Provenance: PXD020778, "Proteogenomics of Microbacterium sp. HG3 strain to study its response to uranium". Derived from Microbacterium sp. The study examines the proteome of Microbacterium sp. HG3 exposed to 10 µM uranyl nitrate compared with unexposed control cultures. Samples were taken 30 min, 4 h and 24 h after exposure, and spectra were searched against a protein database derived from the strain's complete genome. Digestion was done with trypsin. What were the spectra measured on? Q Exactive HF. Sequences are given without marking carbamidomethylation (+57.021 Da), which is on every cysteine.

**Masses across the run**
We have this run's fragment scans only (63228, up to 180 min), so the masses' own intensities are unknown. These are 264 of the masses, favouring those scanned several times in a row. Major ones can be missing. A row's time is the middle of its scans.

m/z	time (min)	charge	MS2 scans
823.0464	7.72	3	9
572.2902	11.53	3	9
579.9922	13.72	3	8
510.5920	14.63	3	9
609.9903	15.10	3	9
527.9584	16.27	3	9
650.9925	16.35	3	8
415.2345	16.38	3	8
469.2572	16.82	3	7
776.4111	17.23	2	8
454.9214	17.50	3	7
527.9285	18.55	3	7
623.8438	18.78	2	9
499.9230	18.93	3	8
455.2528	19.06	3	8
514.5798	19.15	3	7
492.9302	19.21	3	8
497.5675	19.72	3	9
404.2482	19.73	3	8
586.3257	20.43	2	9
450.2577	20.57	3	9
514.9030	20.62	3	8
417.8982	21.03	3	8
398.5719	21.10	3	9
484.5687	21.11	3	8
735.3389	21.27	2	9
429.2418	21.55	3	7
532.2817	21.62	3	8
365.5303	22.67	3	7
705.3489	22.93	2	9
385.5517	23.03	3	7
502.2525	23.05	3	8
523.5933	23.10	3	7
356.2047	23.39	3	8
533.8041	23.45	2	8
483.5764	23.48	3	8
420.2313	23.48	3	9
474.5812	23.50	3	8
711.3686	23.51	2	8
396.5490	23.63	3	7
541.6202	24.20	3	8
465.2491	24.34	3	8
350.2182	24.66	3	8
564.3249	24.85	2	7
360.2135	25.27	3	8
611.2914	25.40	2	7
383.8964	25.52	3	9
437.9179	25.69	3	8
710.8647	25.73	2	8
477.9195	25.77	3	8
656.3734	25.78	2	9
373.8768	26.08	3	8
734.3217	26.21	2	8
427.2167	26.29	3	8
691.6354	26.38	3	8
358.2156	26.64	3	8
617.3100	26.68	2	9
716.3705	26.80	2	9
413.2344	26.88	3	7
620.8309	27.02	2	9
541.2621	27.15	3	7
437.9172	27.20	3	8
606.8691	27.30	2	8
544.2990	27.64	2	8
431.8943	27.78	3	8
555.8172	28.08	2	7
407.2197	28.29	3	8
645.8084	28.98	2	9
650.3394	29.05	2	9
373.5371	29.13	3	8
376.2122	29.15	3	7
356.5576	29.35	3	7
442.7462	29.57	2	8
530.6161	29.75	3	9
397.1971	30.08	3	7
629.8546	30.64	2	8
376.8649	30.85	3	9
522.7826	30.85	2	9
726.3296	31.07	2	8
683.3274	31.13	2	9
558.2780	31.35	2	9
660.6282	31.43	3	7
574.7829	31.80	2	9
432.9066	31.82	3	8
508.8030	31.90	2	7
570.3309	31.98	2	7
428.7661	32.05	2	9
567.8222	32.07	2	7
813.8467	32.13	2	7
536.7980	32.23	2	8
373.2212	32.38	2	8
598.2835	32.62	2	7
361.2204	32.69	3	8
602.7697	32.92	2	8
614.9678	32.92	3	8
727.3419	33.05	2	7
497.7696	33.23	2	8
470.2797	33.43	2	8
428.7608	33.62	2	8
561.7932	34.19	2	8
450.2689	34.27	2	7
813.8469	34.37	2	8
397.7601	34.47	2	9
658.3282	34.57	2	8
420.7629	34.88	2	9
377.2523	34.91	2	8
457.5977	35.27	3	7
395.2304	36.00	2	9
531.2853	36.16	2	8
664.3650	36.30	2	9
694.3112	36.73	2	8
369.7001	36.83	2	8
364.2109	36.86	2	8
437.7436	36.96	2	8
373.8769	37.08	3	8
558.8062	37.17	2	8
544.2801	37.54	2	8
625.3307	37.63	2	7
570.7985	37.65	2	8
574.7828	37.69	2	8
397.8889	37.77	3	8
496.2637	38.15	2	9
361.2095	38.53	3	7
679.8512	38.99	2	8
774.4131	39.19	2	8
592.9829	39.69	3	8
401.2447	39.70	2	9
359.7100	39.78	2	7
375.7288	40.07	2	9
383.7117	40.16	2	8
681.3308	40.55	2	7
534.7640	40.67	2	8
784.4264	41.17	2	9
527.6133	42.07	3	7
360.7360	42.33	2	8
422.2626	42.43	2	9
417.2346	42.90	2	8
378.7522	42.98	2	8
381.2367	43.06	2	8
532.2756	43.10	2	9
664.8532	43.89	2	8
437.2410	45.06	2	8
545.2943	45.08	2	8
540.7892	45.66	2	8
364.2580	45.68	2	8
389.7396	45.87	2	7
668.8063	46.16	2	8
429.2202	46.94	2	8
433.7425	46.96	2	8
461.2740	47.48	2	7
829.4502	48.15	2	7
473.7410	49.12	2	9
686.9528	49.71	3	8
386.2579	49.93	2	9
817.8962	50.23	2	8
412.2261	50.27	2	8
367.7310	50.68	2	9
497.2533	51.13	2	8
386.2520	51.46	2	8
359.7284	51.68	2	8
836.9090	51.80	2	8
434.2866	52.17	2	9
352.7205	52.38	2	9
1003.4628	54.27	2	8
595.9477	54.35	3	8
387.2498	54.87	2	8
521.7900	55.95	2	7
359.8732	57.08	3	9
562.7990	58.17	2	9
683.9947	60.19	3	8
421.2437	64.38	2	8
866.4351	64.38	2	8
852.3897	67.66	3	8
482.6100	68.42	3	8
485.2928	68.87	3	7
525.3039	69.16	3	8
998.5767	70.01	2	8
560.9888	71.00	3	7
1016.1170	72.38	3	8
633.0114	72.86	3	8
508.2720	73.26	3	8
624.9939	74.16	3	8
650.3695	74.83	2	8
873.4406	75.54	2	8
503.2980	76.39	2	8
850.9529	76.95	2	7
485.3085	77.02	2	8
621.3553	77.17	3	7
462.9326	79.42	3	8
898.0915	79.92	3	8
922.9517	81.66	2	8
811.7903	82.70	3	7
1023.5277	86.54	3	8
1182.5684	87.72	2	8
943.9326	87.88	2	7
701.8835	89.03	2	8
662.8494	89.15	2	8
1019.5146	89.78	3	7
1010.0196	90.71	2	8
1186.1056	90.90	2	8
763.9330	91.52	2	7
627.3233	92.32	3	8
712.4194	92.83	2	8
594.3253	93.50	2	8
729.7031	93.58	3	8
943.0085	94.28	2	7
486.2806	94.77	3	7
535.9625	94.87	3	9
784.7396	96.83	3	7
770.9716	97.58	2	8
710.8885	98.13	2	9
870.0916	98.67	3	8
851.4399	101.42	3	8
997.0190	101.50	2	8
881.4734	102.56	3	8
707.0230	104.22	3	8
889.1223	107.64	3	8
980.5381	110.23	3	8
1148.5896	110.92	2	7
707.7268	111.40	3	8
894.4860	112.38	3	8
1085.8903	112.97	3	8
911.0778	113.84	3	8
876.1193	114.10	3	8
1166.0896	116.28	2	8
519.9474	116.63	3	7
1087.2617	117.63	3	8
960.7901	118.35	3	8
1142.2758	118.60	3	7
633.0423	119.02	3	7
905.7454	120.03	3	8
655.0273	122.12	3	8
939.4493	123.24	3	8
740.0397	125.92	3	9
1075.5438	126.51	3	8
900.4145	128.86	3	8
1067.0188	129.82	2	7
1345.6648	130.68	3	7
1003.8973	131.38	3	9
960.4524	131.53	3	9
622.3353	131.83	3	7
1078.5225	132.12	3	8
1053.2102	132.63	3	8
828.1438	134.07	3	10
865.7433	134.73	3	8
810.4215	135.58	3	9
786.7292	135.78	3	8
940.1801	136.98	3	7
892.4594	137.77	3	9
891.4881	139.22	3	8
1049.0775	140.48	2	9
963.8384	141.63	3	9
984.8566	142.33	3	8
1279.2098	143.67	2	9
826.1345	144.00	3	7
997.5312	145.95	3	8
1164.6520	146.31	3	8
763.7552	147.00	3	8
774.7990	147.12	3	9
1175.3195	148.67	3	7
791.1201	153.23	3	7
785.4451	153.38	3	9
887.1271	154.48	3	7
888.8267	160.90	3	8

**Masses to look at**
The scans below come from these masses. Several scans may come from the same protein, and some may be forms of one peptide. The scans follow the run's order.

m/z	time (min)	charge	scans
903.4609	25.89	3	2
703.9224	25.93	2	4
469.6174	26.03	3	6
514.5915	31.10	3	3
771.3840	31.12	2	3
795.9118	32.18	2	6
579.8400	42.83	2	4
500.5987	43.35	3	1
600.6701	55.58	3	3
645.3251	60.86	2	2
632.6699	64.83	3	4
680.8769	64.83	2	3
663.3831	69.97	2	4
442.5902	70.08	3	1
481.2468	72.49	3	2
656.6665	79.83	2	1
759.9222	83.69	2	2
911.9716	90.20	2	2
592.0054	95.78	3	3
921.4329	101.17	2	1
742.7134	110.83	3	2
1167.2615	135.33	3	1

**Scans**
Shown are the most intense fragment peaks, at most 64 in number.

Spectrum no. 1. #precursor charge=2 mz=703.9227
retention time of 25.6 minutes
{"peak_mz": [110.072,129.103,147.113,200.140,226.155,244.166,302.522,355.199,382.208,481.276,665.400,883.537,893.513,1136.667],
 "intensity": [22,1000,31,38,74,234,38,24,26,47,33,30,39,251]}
Plausible peptides:
- AAKPGVQVIAVEPK - 0.90
Protein: Cysteine synthase (cysK, A0AAJ5SL78, Microbacterium maritypicum)
Peak labels: y(1)-H2O (129.103), y(1) (147.113), y(2)-H2O (226.155), y(2) (244.166), y(3)-H2O (355.199), internal PGVQ (382.208), internal PGVQV (481.276), y(8) (883.537), y(11) (1136.667)

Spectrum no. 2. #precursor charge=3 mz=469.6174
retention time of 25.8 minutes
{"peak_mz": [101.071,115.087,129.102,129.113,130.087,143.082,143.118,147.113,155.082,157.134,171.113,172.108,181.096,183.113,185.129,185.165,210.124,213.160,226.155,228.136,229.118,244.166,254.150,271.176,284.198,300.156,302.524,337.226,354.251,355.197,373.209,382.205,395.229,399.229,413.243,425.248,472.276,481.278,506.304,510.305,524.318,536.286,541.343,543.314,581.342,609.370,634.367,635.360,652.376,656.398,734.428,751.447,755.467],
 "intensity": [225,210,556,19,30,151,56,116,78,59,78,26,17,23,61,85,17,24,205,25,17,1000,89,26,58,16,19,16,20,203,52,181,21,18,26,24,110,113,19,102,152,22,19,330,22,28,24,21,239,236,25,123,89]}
Plausible peptides:
- AAKPGVQVIAVEPK - 0.99
Protein: Cysteine synthase (cysK, A0AAJ5SL78, Microbacterium maritypicum)
Peak labels: Q immonium (101.071), a(2) (115.087), y(1)-H2O (129.102), y(1)-NH3 (130.087), b(2) (143.082), internal AV-CO (143.118), y(1) (147.113), internal PG (155.082), internal IA-CO (157.134), internal AV (171.113), internal IA (185.129), internal VI-CO (185.165), internal VI (213.160), y(2)-H2O (226.155), internal VQ (228.136), internal VE (229.118), y(2) (244.166), b(3)-NH3 (254.150), b(3) (271.176), internal VIA (284.198), internal AVE (300.156), y(3)-H2O (355.197), y(3) (373.209), internal IAVE (413.243), b(5) (425.248), y(4) (472.276), internal PGVQV (481.278), b(6)-H2O (506.304), b(6) (524.318), y(5) (543.314), b(7)-H2O (634.367), b(7) (652.376), y(6) (656.398), b(8) (751.447), y(7) (755.467)

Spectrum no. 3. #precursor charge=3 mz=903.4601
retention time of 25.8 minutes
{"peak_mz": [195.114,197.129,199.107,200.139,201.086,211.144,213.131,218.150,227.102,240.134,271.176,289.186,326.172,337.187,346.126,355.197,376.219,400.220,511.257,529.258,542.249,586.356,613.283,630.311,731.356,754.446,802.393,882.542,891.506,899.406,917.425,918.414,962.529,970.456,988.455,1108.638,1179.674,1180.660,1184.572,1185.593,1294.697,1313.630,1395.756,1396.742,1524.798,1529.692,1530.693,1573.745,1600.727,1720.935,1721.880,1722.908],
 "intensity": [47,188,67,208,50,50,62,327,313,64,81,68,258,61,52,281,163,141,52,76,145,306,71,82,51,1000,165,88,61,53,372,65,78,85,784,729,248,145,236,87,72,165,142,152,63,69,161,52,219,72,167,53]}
Plausible peptides:
- KAAEETTADAPVETDAPEKPAPLSAAK - 0.99
Peak labels: internal PV (197.129), internal PE-CO (199.107), b(2) (200.139), internal AE (201.086), internal PL (211.144), y(2) (218.150), internal PE (227.102), b(3) (271.176), y(3) (289.186), internal PVE (326.172), internal PEK-H2O (337.187), internal ETD (346.126), internal PEK (355.197), y(4) (376.219), b(4) (400.220), b(5)-H2O (511.257), b(5) (529.258), internal PVETD (542.249), y(6) (586.356), b(6)-NH3 (613.283), b(6) (630.311), b(7) (731.356), y(8) (754.446), b(8) (802.393), y(9) (882.542), b(9)-H2O (899.406), b(9) (917.425), b(10)-H2O (970.456), b(10) (988.455), y(11) (1108.638), y(12) (1179.674), b(12) (1184.572), y(13) (1294.697), b(13) (1313.630), y(14) (1395.756), y(15) (1524.798), b(15) (1529.692), b(16) (1600.727), y(17) (1720.935)

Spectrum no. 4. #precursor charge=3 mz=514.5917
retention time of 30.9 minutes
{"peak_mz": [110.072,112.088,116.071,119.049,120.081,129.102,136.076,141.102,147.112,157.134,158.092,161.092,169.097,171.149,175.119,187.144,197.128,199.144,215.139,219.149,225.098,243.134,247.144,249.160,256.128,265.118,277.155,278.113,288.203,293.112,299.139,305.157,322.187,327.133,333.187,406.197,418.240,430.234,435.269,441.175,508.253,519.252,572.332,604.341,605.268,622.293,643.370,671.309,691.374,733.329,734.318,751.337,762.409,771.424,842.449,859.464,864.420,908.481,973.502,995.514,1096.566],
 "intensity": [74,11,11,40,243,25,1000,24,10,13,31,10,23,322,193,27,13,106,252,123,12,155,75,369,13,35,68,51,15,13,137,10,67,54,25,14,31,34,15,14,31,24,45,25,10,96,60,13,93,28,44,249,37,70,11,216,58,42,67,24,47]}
Plausible peptides:
- LEYYNPASSVKDR - 0.99
Protein: Cysteine synthase (cysK, A0AAJ5SL78, Microbacterium maritypicum)
Peak labels: R-NH3 immonium (112.088), Y immonium (136.076), internal PA-CO (141.102), y(1)-NH3 (158.092), internal PA (169.097), y(1) (175.119), a(2) (215.139), b(2) (243.134), internal PAS (256.128), internal EY-CO (265.118), internal YN (278.113), internal EY (293.112), internal YY-CO (299.139), internal YY (327.133), b(3) (406.197), y(3) (418.240), y(8)++ (430.234), internal YYN (441.175), y(5) (604.341), y(6) (691.374), y(7) (762.409), y(8) (859.464), y(9) (973.502)
Likely interfering peptide: VVFVTSHQAHFIR/3 at m/z 514.28, with b(2) (199.144), y(2) (288.203), y(3) (435.269), y(4) (572.332), y(5) (643.370), y(6) (771.424), y(7) (908.481), y(8) (995.514), y(9) (1096.566)

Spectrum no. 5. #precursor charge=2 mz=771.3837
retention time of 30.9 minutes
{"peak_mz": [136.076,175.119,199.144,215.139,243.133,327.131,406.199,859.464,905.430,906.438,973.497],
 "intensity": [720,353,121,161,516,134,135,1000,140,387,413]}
The same neutral mass as scan 4, in a different charge state and at about the same time. Shared peaks include that scan's b(2), b(3), y(1), y(8) and y(9).
Plausible peptides:
- LEYYNPASSVKDR - 0.90
Protein: Cysteine synthase (cysK, A0AAJ5SL78, Microbacterium maritypicum)
Peak labels: Y immonium (136.076), y(1) (175.119), a(2) (215.139), b(2) (243.133), internal YY (327.131), b(3) (406.199), y(8) (859.464), y(9) (973.497)

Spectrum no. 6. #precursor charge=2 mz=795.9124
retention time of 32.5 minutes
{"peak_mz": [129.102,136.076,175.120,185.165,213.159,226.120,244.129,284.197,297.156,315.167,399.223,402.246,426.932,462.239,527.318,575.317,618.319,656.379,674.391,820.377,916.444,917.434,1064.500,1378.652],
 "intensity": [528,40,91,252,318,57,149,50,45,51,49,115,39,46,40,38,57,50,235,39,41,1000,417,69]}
Plausible peptides:
- VLADKFPSDTNVQR at M+1 - 0.80
Peak labels: y(1) (175.120), a(2) (185.165), b(2) (213.159), b(3) (284.197), internal ADK (315.167), b(4) (399.223), y(3) (402.246), b(5) (527.318), b(6)-H2O (656.379), b(6) (674.391), y(8) (916.444)

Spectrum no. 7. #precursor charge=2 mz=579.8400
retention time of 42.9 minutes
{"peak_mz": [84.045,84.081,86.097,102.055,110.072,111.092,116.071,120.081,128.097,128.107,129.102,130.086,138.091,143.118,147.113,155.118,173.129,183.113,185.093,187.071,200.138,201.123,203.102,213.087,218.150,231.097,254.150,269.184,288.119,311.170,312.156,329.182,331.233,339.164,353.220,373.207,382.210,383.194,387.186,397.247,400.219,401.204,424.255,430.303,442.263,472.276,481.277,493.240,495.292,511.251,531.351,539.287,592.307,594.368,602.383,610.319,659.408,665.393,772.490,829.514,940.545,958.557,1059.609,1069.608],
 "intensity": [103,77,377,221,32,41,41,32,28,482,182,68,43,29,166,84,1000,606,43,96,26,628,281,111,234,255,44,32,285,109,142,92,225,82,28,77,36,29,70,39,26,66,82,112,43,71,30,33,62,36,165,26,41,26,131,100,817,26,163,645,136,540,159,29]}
Plausible peptides:
- VTEGLGATVLAK - 0.99
Protein: Cysteine synthase (cysK, A0AAJ5SL78, Microbacterium maritypicum)
Peak labels: E-H2O immonium (84.045), K-NH3 immonium (84.081), L/I immonium (86.097), E immonium (102.055), y(1)-H2O (129.102), y(1)-NH3 (130.086), y(1) (147.113), a(2) (173.129), b(2)-H2O (183.113), internal EG (187.071), y(2)-H2O (200.138), b(2) (201.123), internal TE-CO (203.102), internal TE-H2O (213.087), y(2) (218.150), internal TE (231.097), internal TEG (288.119), b(3)-H2O (312.156), internal GATV (329.182), y(3) (331.233), b(4) (387.186), internal TEGL (401.204), y(4) (430.303), y(5) (531.351), b(6)-H2O (539.287), y(6) (602.383), b(7)-H2O (610.319), y(7) (659.408), y(8) (772.490), y(9) (829.514), y(10)-H2O (940.545), y(10) (958.557), y(11) (1059.609)

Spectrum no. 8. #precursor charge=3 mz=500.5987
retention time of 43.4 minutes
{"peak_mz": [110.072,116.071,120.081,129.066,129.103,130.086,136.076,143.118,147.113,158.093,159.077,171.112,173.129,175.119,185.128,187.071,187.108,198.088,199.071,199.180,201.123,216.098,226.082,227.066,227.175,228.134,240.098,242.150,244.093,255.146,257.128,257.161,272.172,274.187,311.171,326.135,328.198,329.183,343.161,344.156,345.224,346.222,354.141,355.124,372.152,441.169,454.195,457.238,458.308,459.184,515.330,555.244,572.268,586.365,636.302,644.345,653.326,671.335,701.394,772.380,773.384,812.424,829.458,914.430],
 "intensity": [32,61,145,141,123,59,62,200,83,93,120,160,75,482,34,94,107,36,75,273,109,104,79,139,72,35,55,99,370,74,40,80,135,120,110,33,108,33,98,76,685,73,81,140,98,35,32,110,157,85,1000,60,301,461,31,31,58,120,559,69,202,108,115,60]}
Plausible peptides:
- LSQQDVQDAGIAVR - 0.99
Peak labels: internal AG (129.066), internal GI-CO (143.118), y(1)-NH3 (158.093), internal DA-CO (159.077), internal GI (171.112), a(2) (173.129), y(1) (175.119), internal IA (185.128), internal DA (187.071), internal SQ-H2O (198.088), b(2) (201.123), internal SQ (216.098), internal VQ (228.134), internal AGI (242.150), internal QD (244.093), y(2)-NH3 (257.161), y(2) (274.187), b(3)-H2O (311.171), y(3)-NH3 (328.198), b(3) (329.183), internal QDV (343.161), internal SQQ (344.156), y(3) (345.224), internal QQD (372.152), b(4) (457.238), y(4) (458.308), internal SQQD (459.184), y(5) (515.330), b(5)-NH3 (555.244), b(5) (572.268), y(6) (586.365), b(6)-H2O (653.326), b(6) (671.335), y(7) (701.394), y(8)-NH3 (812.424), y(8) (829.458), b(8) (914.430)

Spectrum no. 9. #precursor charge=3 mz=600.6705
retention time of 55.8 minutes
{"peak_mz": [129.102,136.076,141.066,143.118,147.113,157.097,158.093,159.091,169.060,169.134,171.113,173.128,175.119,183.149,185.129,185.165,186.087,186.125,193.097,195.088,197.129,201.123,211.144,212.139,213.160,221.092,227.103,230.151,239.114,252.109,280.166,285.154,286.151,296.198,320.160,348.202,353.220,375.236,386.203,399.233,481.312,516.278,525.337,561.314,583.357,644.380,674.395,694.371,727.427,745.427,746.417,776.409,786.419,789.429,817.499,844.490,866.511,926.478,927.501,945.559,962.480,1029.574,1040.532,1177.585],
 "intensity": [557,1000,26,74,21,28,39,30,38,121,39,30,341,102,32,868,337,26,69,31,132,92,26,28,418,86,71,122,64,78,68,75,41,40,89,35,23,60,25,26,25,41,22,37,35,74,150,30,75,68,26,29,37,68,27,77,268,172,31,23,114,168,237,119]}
Plausible peptides:
- IVLSPIHNHDLWTVR - 0.99
Protein: Zinc-binding dehydrogenase (PWF71_10290, A0AAJ5SHS9, Microbacterium maritypicum)
Peak labels: y(1)-NH3 (158.093), W immonium (159.091), y(1) (175.119), a(2) (185.165), b(2) (213.160), internal PIH (348.202), y(3) (375.236), y(6)-H2O++ (386.203), y(4) (561.314), y(5) (674.395), y(11)++ (694.371), y(6) (789.429), y(7) (926.478), y(8) (1040.532), y(9) (1177.585)

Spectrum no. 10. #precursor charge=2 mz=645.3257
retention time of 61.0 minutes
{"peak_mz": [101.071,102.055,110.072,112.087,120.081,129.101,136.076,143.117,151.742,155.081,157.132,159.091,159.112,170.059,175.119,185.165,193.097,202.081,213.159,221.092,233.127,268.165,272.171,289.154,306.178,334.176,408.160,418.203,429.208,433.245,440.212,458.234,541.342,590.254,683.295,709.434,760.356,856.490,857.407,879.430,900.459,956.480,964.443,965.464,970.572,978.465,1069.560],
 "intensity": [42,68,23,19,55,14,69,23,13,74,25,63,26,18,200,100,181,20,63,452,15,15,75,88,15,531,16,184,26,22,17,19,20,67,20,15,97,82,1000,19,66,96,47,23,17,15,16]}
Plausible peptides:
- GYIVPGLGDAGDR - 0.99
Protein: Uracil phosphoribosyltransferase (upp, A0ACD4B8R1, Microbacterium maritypicum)
Peak labels: R-NH3 immonium (112.087), Y immonium (136.076), internal PG (155.081), y(1) (175.119), internal IV-CO (185.165), a(2) (193.097), internal IV (213.159), b(2) (221.092), internal PGL (268.165), a(3) (306.178), b(3) (334.176), y(4) (418.203), y(9)++ (429.208), b(4) (433.245), internal PGLGD (440.212), y(6) (590.254), y(8) (760.356), y(9) (857.407), y(10) (956.480), y(11) (1069.560)

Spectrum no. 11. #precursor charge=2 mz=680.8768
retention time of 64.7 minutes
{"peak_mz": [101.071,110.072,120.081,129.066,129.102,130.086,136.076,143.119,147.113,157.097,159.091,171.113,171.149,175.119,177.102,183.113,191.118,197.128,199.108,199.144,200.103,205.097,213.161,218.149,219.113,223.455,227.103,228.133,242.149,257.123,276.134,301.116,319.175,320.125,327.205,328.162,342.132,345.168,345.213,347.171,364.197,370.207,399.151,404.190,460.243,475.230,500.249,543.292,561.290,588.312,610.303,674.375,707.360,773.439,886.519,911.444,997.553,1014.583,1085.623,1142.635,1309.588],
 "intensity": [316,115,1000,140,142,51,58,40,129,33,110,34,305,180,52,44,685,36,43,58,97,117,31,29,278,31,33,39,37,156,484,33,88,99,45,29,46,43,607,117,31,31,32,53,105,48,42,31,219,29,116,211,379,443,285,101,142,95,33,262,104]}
Plausible peptides:
- AFGAQIVLTDPTK - 0.99
Protein: Cysteine synthase (cysK, A0AAJ5SL78, Microbacterium maritypicum)
Peak labels: Q immonium (101.071), F immonium (120.081), y(1)-H2O (129.102), y(1)-NH3 (130.086), y(1) (147.113), internal PT-CO (171.113), internal FG-CO (177.102), a(2) (191.118), internal PT (199.108), internal AQ (200.103), internal FG (205.097), internal IV (213.161), b(2) (219.113), internal QI (242.149), internal GAQ (257.123), b(3) (276.134), a(4) (319.175), y(3)-H2O (327.205), y(3) (345.213), b(4) (347.171), internal GAQI (370.207), internal FGAQ (404.190), y(4) (460.243), b(5) (475.230), y(5) (561.290), b(6) (588.312), y(6) (674.375), y(7) (773.439), y(8) (886.519), y(9)-NH3 (997.553), y(9) (1014.583), y(10) (1085.623), y(11) (1142.635)
Likely interfering peptide: GAVGFDIAGPEDGFPPSNHR/3 at m/z 680.66, with b(2) (129.066), y(1) (175.119), b(3) (228.133), y(5) (610.303), y(6) (707.360), y(8) (911.444), y(12) (1309.588)

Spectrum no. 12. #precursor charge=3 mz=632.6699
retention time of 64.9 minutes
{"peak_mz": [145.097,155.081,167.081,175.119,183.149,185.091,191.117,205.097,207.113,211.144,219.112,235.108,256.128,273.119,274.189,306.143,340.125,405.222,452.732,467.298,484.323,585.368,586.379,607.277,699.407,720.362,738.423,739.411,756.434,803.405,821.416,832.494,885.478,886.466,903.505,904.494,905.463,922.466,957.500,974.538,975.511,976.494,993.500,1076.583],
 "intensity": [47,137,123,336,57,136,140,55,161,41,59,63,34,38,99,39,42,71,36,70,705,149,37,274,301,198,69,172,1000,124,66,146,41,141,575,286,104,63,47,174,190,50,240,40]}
Plausible peptides:
- PGIHSDITTAFGNTPLVR - 0.99
Protein: Cysteine synthase (cysK, A0AAJ5SL78, Microbacterium maritypicum)
Peak labels: b(2) (155.081), y(1) (175.119), internal PL-CO (183.149), internal AF-CO (191.117), internal FG (205.097), internal PL (211.144), internal AF (219.112), internal GNT (273.119), y(2) (274.189), internal HSD (340.125), b(4) (405.222), b(9)-H2O++ (452.732), y(4)-NH3 (467.298), y(4) (484.323), y(5) (585.368), b(6) (607.277), y(6) (699.407), b(7) (720.362), y(7)-H2O (738.423), y(7)-NH3 (739.411), y(7) (756.434), b(8)-H2O (803.405), b(8) (821.416), y(8)-H2O (885.478), y(8)-NH3 (886.466), y(8) (903.505), b(9) (922.466), y(9)-NH3 (957.500), y(9) (974.538), b(10) (993.500)

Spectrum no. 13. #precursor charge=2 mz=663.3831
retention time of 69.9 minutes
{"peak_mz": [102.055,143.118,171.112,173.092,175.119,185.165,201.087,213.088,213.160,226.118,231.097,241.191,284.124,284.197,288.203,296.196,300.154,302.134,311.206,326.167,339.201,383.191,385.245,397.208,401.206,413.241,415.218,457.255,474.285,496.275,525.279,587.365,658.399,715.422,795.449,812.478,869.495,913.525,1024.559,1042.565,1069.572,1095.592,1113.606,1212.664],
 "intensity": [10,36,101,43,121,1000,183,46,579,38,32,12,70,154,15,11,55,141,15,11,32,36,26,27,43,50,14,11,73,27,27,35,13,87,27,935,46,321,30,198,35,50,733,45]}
Plausible peptides:
- IVAETPGAIWIR - 0.99
Protein: Cysteine synthase (cysK, A0AAJ5SL78, Microbacterium maritypicum)
Peak labels: E immonium (102.055), internal VA-CO (143.118), internal VA (171.112), internal AE-CO (173.092), y(1) (175.119), a(2) (185.165), internal AE (201.087), internal ET-H2O (213.088), b(2) (213.160), internal PGA (226.118), internal ET (231.097), internal AET-H2O (284.124), b(3) (284.197), y(2) (288.203), internal VAE (300.154), internal AET (302.134), internal PGAI (339.201), a(4) (385.245), internal VAET (401.206), b(4) (413.241), y(3)-NH3 (457.255), y(3) (474.285), b(5)-H2O (496.275), internal PGAIW (525.279), y(4) (587.365), y(5) (658.399), y(6) (715.422), y(7)-NH3 (795.449), y(7) (812.478), y(8) (913.525), y(9)-H2O (1024.559), y(9) (1042.565), y(10)-H2O (1095.592), y(10) (1113.606), y(11) (1212.664)

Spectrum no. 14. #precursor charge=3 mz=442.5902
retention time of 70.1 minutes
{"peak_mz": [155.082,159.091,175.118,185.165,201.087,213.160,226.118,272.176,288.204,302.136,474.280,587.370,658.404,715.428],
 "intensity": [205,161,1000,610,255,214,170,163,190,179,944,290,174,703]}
Same neutral mass as scan 13, in a different charge state and at about the same time. The peaks in common include scan 13's b(2), y(1), y(2), y(3), y(4), y(5) and y(6).
Plausible peptides:
- IVAETPGAIWIR - 0.99
Protein: Cysteine synthase (cysK, A0AAJ5SL78, Microbacterium maritypicum)
Peak labels: internal PG (155.082), W immonium (159.091), y(1) (175.118), a(2) (185.165), internal AE (201.087), b(2) (213.160), internal PGA (226.118), y(2) (288.204), internal AET (302.136), y(3) (474.280), y(4) (587.370), y(5) (658.404), y(6) (715.428)

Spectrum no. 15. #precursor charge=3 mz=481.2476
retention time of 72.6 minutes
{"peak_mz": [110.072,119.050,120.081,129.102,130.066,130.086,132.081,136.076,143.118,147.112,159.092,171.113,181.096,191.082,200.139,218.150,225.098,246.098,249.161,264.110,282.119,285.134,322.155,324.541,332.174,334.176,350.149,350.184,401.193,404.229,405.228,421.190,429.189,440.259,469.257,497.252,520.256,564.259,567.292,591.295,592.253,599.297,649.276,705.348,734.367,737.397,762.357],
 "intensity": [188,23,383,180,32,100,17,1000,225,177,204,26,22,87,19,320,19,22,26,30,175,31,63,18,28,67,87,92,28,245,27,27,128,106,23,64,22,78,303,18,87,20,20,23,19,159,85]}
Plausible peptides:
- GSHFYLGLYWAK - 0.99
Peak labels: H immonium (110.072), F immonium (120.081), y(1)-H2O (129.102), y(1)-NH3 (130.086), Y immonium (136.076), internal LG-CO (143.118), y(1) (147.112), W immonium (159.092), internal LG (171.113), y(2)-H2O (200.139), y(2) (218.150), internal SH (225.098), b(3)-H2O (264.110), b(3) (282.119), internal HF (285.134), internal YW-CO (322.155), y(5)-NH3++ (332.174), internal YLG (334.176), internal YW (350.149), a(4) (401.193), y(3) (404.229), internal YWA (421.190), b(4) (429.189), internal GLYW (520.256), a(5) (564.259), y(4) (567.292), b(5) (592.253), a(7) (734.367), y(6) (737.397), b(7) (762.357)

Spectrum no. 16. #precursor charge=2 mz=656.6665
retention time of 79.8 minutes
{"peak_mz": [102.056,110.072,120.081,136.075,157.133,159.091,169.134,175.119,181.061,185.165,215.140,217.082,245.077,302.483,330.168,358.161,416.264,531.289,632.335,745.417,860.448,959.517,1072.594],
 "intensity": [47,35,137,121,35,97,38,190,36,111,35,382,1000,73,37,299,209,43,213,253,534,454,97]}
Plausible peptides: no peptide assigned

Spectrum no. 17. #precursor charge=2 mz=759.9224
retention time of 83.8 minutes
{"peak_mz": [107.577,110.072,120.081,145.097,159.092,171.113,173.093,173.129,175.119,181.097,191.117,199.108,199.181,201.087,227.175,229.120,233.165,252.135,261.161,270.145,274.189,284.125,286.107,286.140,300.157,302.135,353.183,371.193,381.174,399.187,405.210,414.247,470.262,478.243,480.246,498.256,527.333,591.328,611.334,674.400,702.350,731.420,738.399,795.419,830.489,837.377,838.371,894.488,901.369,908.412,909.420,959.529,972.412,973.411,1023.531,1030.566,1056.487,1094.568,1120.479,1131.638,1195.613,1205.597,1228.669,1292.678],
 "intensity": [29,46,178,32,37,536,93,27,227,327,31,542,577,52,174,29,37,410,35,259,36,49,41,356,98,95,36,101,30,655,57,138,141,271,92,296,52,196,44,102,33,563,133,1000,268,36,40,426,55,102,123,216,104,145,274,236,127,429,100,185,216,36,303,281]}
Plausible peptides:
- LLPTAEVGFLGM(ox)VR - 0.99
Protein: Uracil phosphoribosyltransferase (upp, A0ACD4B8R1, Microbacterium maritypicum)
Peak labels: F immonium (120.081), y(1) (175.119), a(2) (199.181), b(2) (227.175), internal PTA-H2O (252.135), internal PTA (270.145), y(2) (274.189), internal TAE-H2O (284.125), internal EVG (286.140), internal AEV (300.157), internal TAE (302.135), internal PTAE (399.187), y(4)-CH4SO (414.247), y(4) (478.243), internal PTAEV (498.256), y(5)-CH4SO (527.333), y(5) (591.328), y(6)-CH4SO (674.400), y(7)-CH4SO (731.420), y(6) (738.399), y(7) (795.419), y(8)-CH4SO (830.489), y(8) (894.488), y(9)-CH4SO (959.529), y(9) (1023.531), y(10)-CH4SO (1030.566), y(10) (1094.568), y(11) (1195.613), y(12)-CH4SO (1228.669), y(12) (1292.678)

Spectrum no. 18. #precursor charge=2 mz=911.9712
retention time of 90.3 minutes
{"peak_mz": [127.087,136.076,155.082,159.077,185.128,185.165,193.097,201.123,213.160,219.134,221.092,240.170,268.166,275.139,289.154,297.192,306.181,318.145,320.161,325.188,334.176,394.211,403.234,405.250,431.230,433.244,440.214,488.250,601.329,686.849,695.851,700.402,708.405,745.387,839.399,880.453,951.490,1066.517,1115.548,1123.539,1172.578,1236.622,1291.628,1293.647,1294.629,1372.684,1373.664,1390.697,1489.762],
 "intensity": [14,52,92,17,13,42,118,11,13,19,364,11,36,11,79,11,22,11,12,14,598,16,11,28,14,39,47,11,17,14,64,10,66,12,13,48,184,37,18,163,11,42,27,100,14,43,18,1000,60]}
Against scan 10, this peptide measures about 533.29 Da heavier. Recurring here: that scan's b(2), b(3) and b(4). Moved by the same mass: scan 10's y(1) to 708.405 (y(6) here), y(4) to 951.490 (y(9) here), y(6) to 1123.539 (y(11) here), y(8) to 1293.647 (y(13) here), y(9) to 1390.697 (y(14) here).
Plausible peptides:
- GYIVPGLGDAGDRLYGTV - 0.99
Protein: Uracil phosphoribosyltransferase (upp, A0ACD4B8R1, Microbacterium maritypicum)
Peak labels: internal PG-CO (127.087), Y immonium (136.076), internal PG (155.082), internal GT (159.077), internal IV-CO (185.165), a(2) (193.097), y(2)-H2O (201.123), internal IV (213.160), y(2) (219.134), b(2) (221.092), internal PGL (268.166), a(3) (306.181), internal PGLG (325.188), b(3) (334.176), a(4) (405.250), b(4) (433.244), internal PGLGD (440.214), y(14)-H2O++ (686.849), y(14)++ (695.851), b(7) (700.402), y(6) (708.405), y(15)++ (745.387), y(8) (880.453), y(9) (951.490), y(10) (1066.517), b(12) (1115.548), y(11) (1123.539), y(12) (1236.622), y(13) (1293.647), y(14)-H2O (1372.684), y(14)-NH3 (1373.664), y(14) (1390.697), y(15) (1489.762)

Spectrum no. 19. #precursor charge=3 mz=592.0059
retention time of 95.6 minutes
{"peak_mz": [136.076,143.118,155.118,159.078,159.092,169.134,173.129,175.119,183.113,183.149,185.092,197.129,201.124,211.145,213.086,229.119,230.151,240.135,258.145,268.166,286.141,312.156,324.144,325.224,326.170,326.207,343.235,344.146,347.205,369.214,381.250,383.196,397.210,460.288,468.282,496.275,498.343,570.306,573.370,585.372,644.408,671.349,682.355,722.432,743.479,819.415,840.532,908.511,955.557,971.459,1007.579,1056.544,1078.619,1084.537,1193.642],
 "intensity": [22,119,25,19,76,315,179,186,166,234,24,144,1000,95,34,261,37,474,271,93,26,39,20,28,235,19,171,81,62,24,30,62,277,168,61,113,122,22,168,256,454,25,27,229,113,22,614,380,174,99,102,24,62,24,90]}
Plausible peptides:
- LSGLPLDAVWHSPLLR - 0.99
Protein: Histidine phosphatase family protein (NMQ05_10355, A0ACD4B1V2, Microbacterium maritypicum)
Peak labels: W immonium (159.092), a(2) (173.129), y(1) (175.119), b(2)-H2O (183.113), internal LP-CO (183.149), internal SP (185.092), b(2) (201.124), internal LP (211.145), a(3) (230.151), b(3)-H2O (240.135), b(3) (258.145), internal GLP (268.166), internal DAV (286.141), internal WH (324.144), internal PLD (326.170), internal GLPL (381.250), internal PLDA (397.210), b(5) (468.282), internal PLDAV (496.275), y(4) (498.343), y(5) (585.372), internal PLDAVW (682.355), y(6) (722.432), y(7) (908.511), y(8) (1007.579), y(9) (1078.619), y(10) (1193.642)
Likely interfering peptide: DLDPVAILTAR/2 at m/z 592.34, with b(2) (229.119), b(3) (344.146), y(3) (347.205), y(4) (460.288), y(5) (573.370), y(6) (644.408), y(7) (743.479), y(8) (840.532), y(9) (955.557)

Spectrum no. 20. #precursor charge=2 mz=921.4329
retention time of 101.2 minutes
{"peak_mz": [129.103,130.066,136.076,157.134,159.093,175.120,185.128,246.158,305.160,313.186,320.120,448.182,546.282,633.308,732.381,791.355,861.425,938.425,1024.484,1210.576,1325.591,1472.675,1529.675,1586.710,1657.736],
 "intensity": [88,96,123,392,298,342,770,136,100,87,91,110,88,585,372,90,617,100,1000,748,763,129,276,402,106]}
Plausible peptides:
- LAAGGFDWYEVSNWAR - 0.99
Peak labels: Y immonium (136.076), a(2) (157.134), W immonium (159.093), y(1) (175.120), b(2) (185.128), y(2) (246.158), b(4) (313.186), y(4) (546.282), y(5) (633.308), y(6) (732.381), y(7) (861.425), y(8) (1024.484), y(9) (1210.576), y(10) (1325.591), y(11) (1472.675), y(12) (1529.675), y(13) (1586.710), y(14) (1657.736)

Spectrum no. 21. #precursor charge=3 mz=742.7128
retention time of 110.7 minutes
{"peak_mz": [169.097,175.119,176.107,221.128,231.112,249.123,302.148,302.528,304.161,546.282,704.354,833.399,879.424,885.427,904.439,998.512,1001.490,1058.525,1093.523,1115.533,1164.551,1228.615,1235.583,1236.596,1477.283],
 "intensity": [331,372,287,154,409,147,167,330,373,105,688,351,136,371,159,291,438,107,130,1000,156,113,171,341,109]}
Plausible peptides:
- APWSVMVNILGGPAEGTIEER - 0.99
Peak labels: b(2) (169.097), y(1) (175.119), y(2) (304.161), y(4) (546.282), y(6) (704.354), y(7) (833.399), b(8) (885.427), y(8) (904.439), b(9) (998.512), y(9) (1001.490), y(11) (1115.533), y(12) (1228.615)

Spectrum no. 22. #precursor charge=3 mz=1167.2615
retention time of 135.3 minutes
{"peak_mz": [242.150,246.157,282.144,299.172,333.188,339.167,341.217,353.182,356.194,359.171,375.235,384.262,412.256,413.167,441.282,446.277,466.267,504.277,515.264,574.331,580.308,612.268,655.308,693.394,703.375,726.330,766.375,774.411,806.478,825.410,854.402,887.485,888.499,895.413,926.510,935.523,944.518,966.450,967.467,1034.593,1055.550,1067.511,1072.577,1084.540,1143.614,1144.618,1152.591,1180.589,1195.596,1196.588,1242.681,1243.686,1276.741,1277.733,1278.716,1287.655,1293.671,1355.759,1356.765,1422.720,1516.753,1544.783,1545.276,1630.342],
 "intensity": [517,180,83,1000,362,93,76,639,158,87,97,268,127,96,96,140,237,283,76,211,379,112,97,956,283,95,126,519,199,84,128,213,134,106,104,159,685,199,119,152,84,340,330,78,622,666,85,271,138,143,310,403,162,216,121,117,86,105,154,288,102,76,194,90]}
Plausible peptides:
- IQGIGPNFVPDVLDREVLDEILTAEFDESIR - 0.90
Protein: Cysteine synthase (cysK, A0AAJ5SL78, Microbacterium maritypicum)
Peak labels: b(2) (242.150), b(3)-NH3 (282.144), b(3) (299.172), internal QGIG (356.194), internal PNF (359.171), y(3) (375.235), a(4) (384.262), b(4) (412.256), y(4) (504.277), y(6) (766.375), y(7) (895.413), b(9) (926.510), y(8) (966.450), y(9) (1067.511), y(10) (1180.589), y(22)++ (1287.655), y(11) (1293.671), y(12) (1422.720), y(27)++ (1544.783), y(27)++ isotope (1545.276)

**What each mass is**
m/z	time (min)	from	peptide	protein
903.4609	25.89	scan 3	KAAEETTADAPVETDAPEKPAPLSAAK	-
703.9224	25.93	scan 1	AAKPGVQVIAVEPK	cysK
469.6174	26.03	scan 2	AAKPGVQVIAVEPK	cysK
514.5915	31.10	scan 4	LEYYNPASSVKDR	cysK
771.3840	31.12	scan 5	LEYYNPASSVKDR	cysK
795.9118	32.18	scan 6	VLADKFPSDTNVQR at M+1 (uncertain)	-
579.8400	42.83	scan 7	VTEGLGATVLAK	cysK
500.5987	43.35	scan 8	LSQQDVQDAGIAVR	-
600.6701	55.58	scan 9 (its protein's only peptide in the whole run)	IVLSPIHNHDLWTVR	Zinc-binding dehydrogenase (A0AAJ5SHS9) (rests on one peptide)
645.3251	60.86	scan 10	GYIVPGLGDAGDR	upp
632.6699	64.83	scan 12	PGIHSDITTAFGNTPLVR	cysK
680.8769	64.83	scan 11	AFGAQIVLTDPTK	cysK
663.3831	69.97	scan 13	IVAETPGAIWIR	cysK
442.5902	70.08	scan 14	IVAETPGAIWIR	cysK
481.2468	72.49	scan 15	GSHFYLGLYWAK	-
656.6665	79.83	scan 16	unknown	-
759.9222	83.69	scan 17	LLPTAEVGFLGM(ox)VR	upp
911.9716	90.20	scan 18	GYIVPGLGDAGDRLYGTV	upp
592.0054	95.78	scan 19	LSGLPLDAVWHSPLLR	Histidine phosphatase family protein (A0ACD4B1V2)
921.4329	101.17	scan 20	LAAGGFDWYEVSNWAR	-
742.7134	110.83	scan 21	APWSVMVNILGGPAEGTIEER	-
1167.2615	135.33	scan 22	IQGIGPNFVPDVLDREVLDEILTAEFDESIR	cysK

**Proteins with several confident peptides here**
- Scans 1, 2, 4, 5, 7, 11, 12, 13, 14 and 22: 7 peptides of Cysteine synthase (cysK, A0AAJ5SL78, Microbacterium maritypicum). These scans cover residues 2-19, 23-47, 109-121, 133-144, 193-206 and 221-251 of its 312 residues.
- Scans 10, 17 and 18: 3 peptides of Uracil phosphoribosyltransferase (upp, A0ACD4B8R1, Microbacterium maritypicum). These scans cover residues 90-103 and 193-210 of its 210 residues.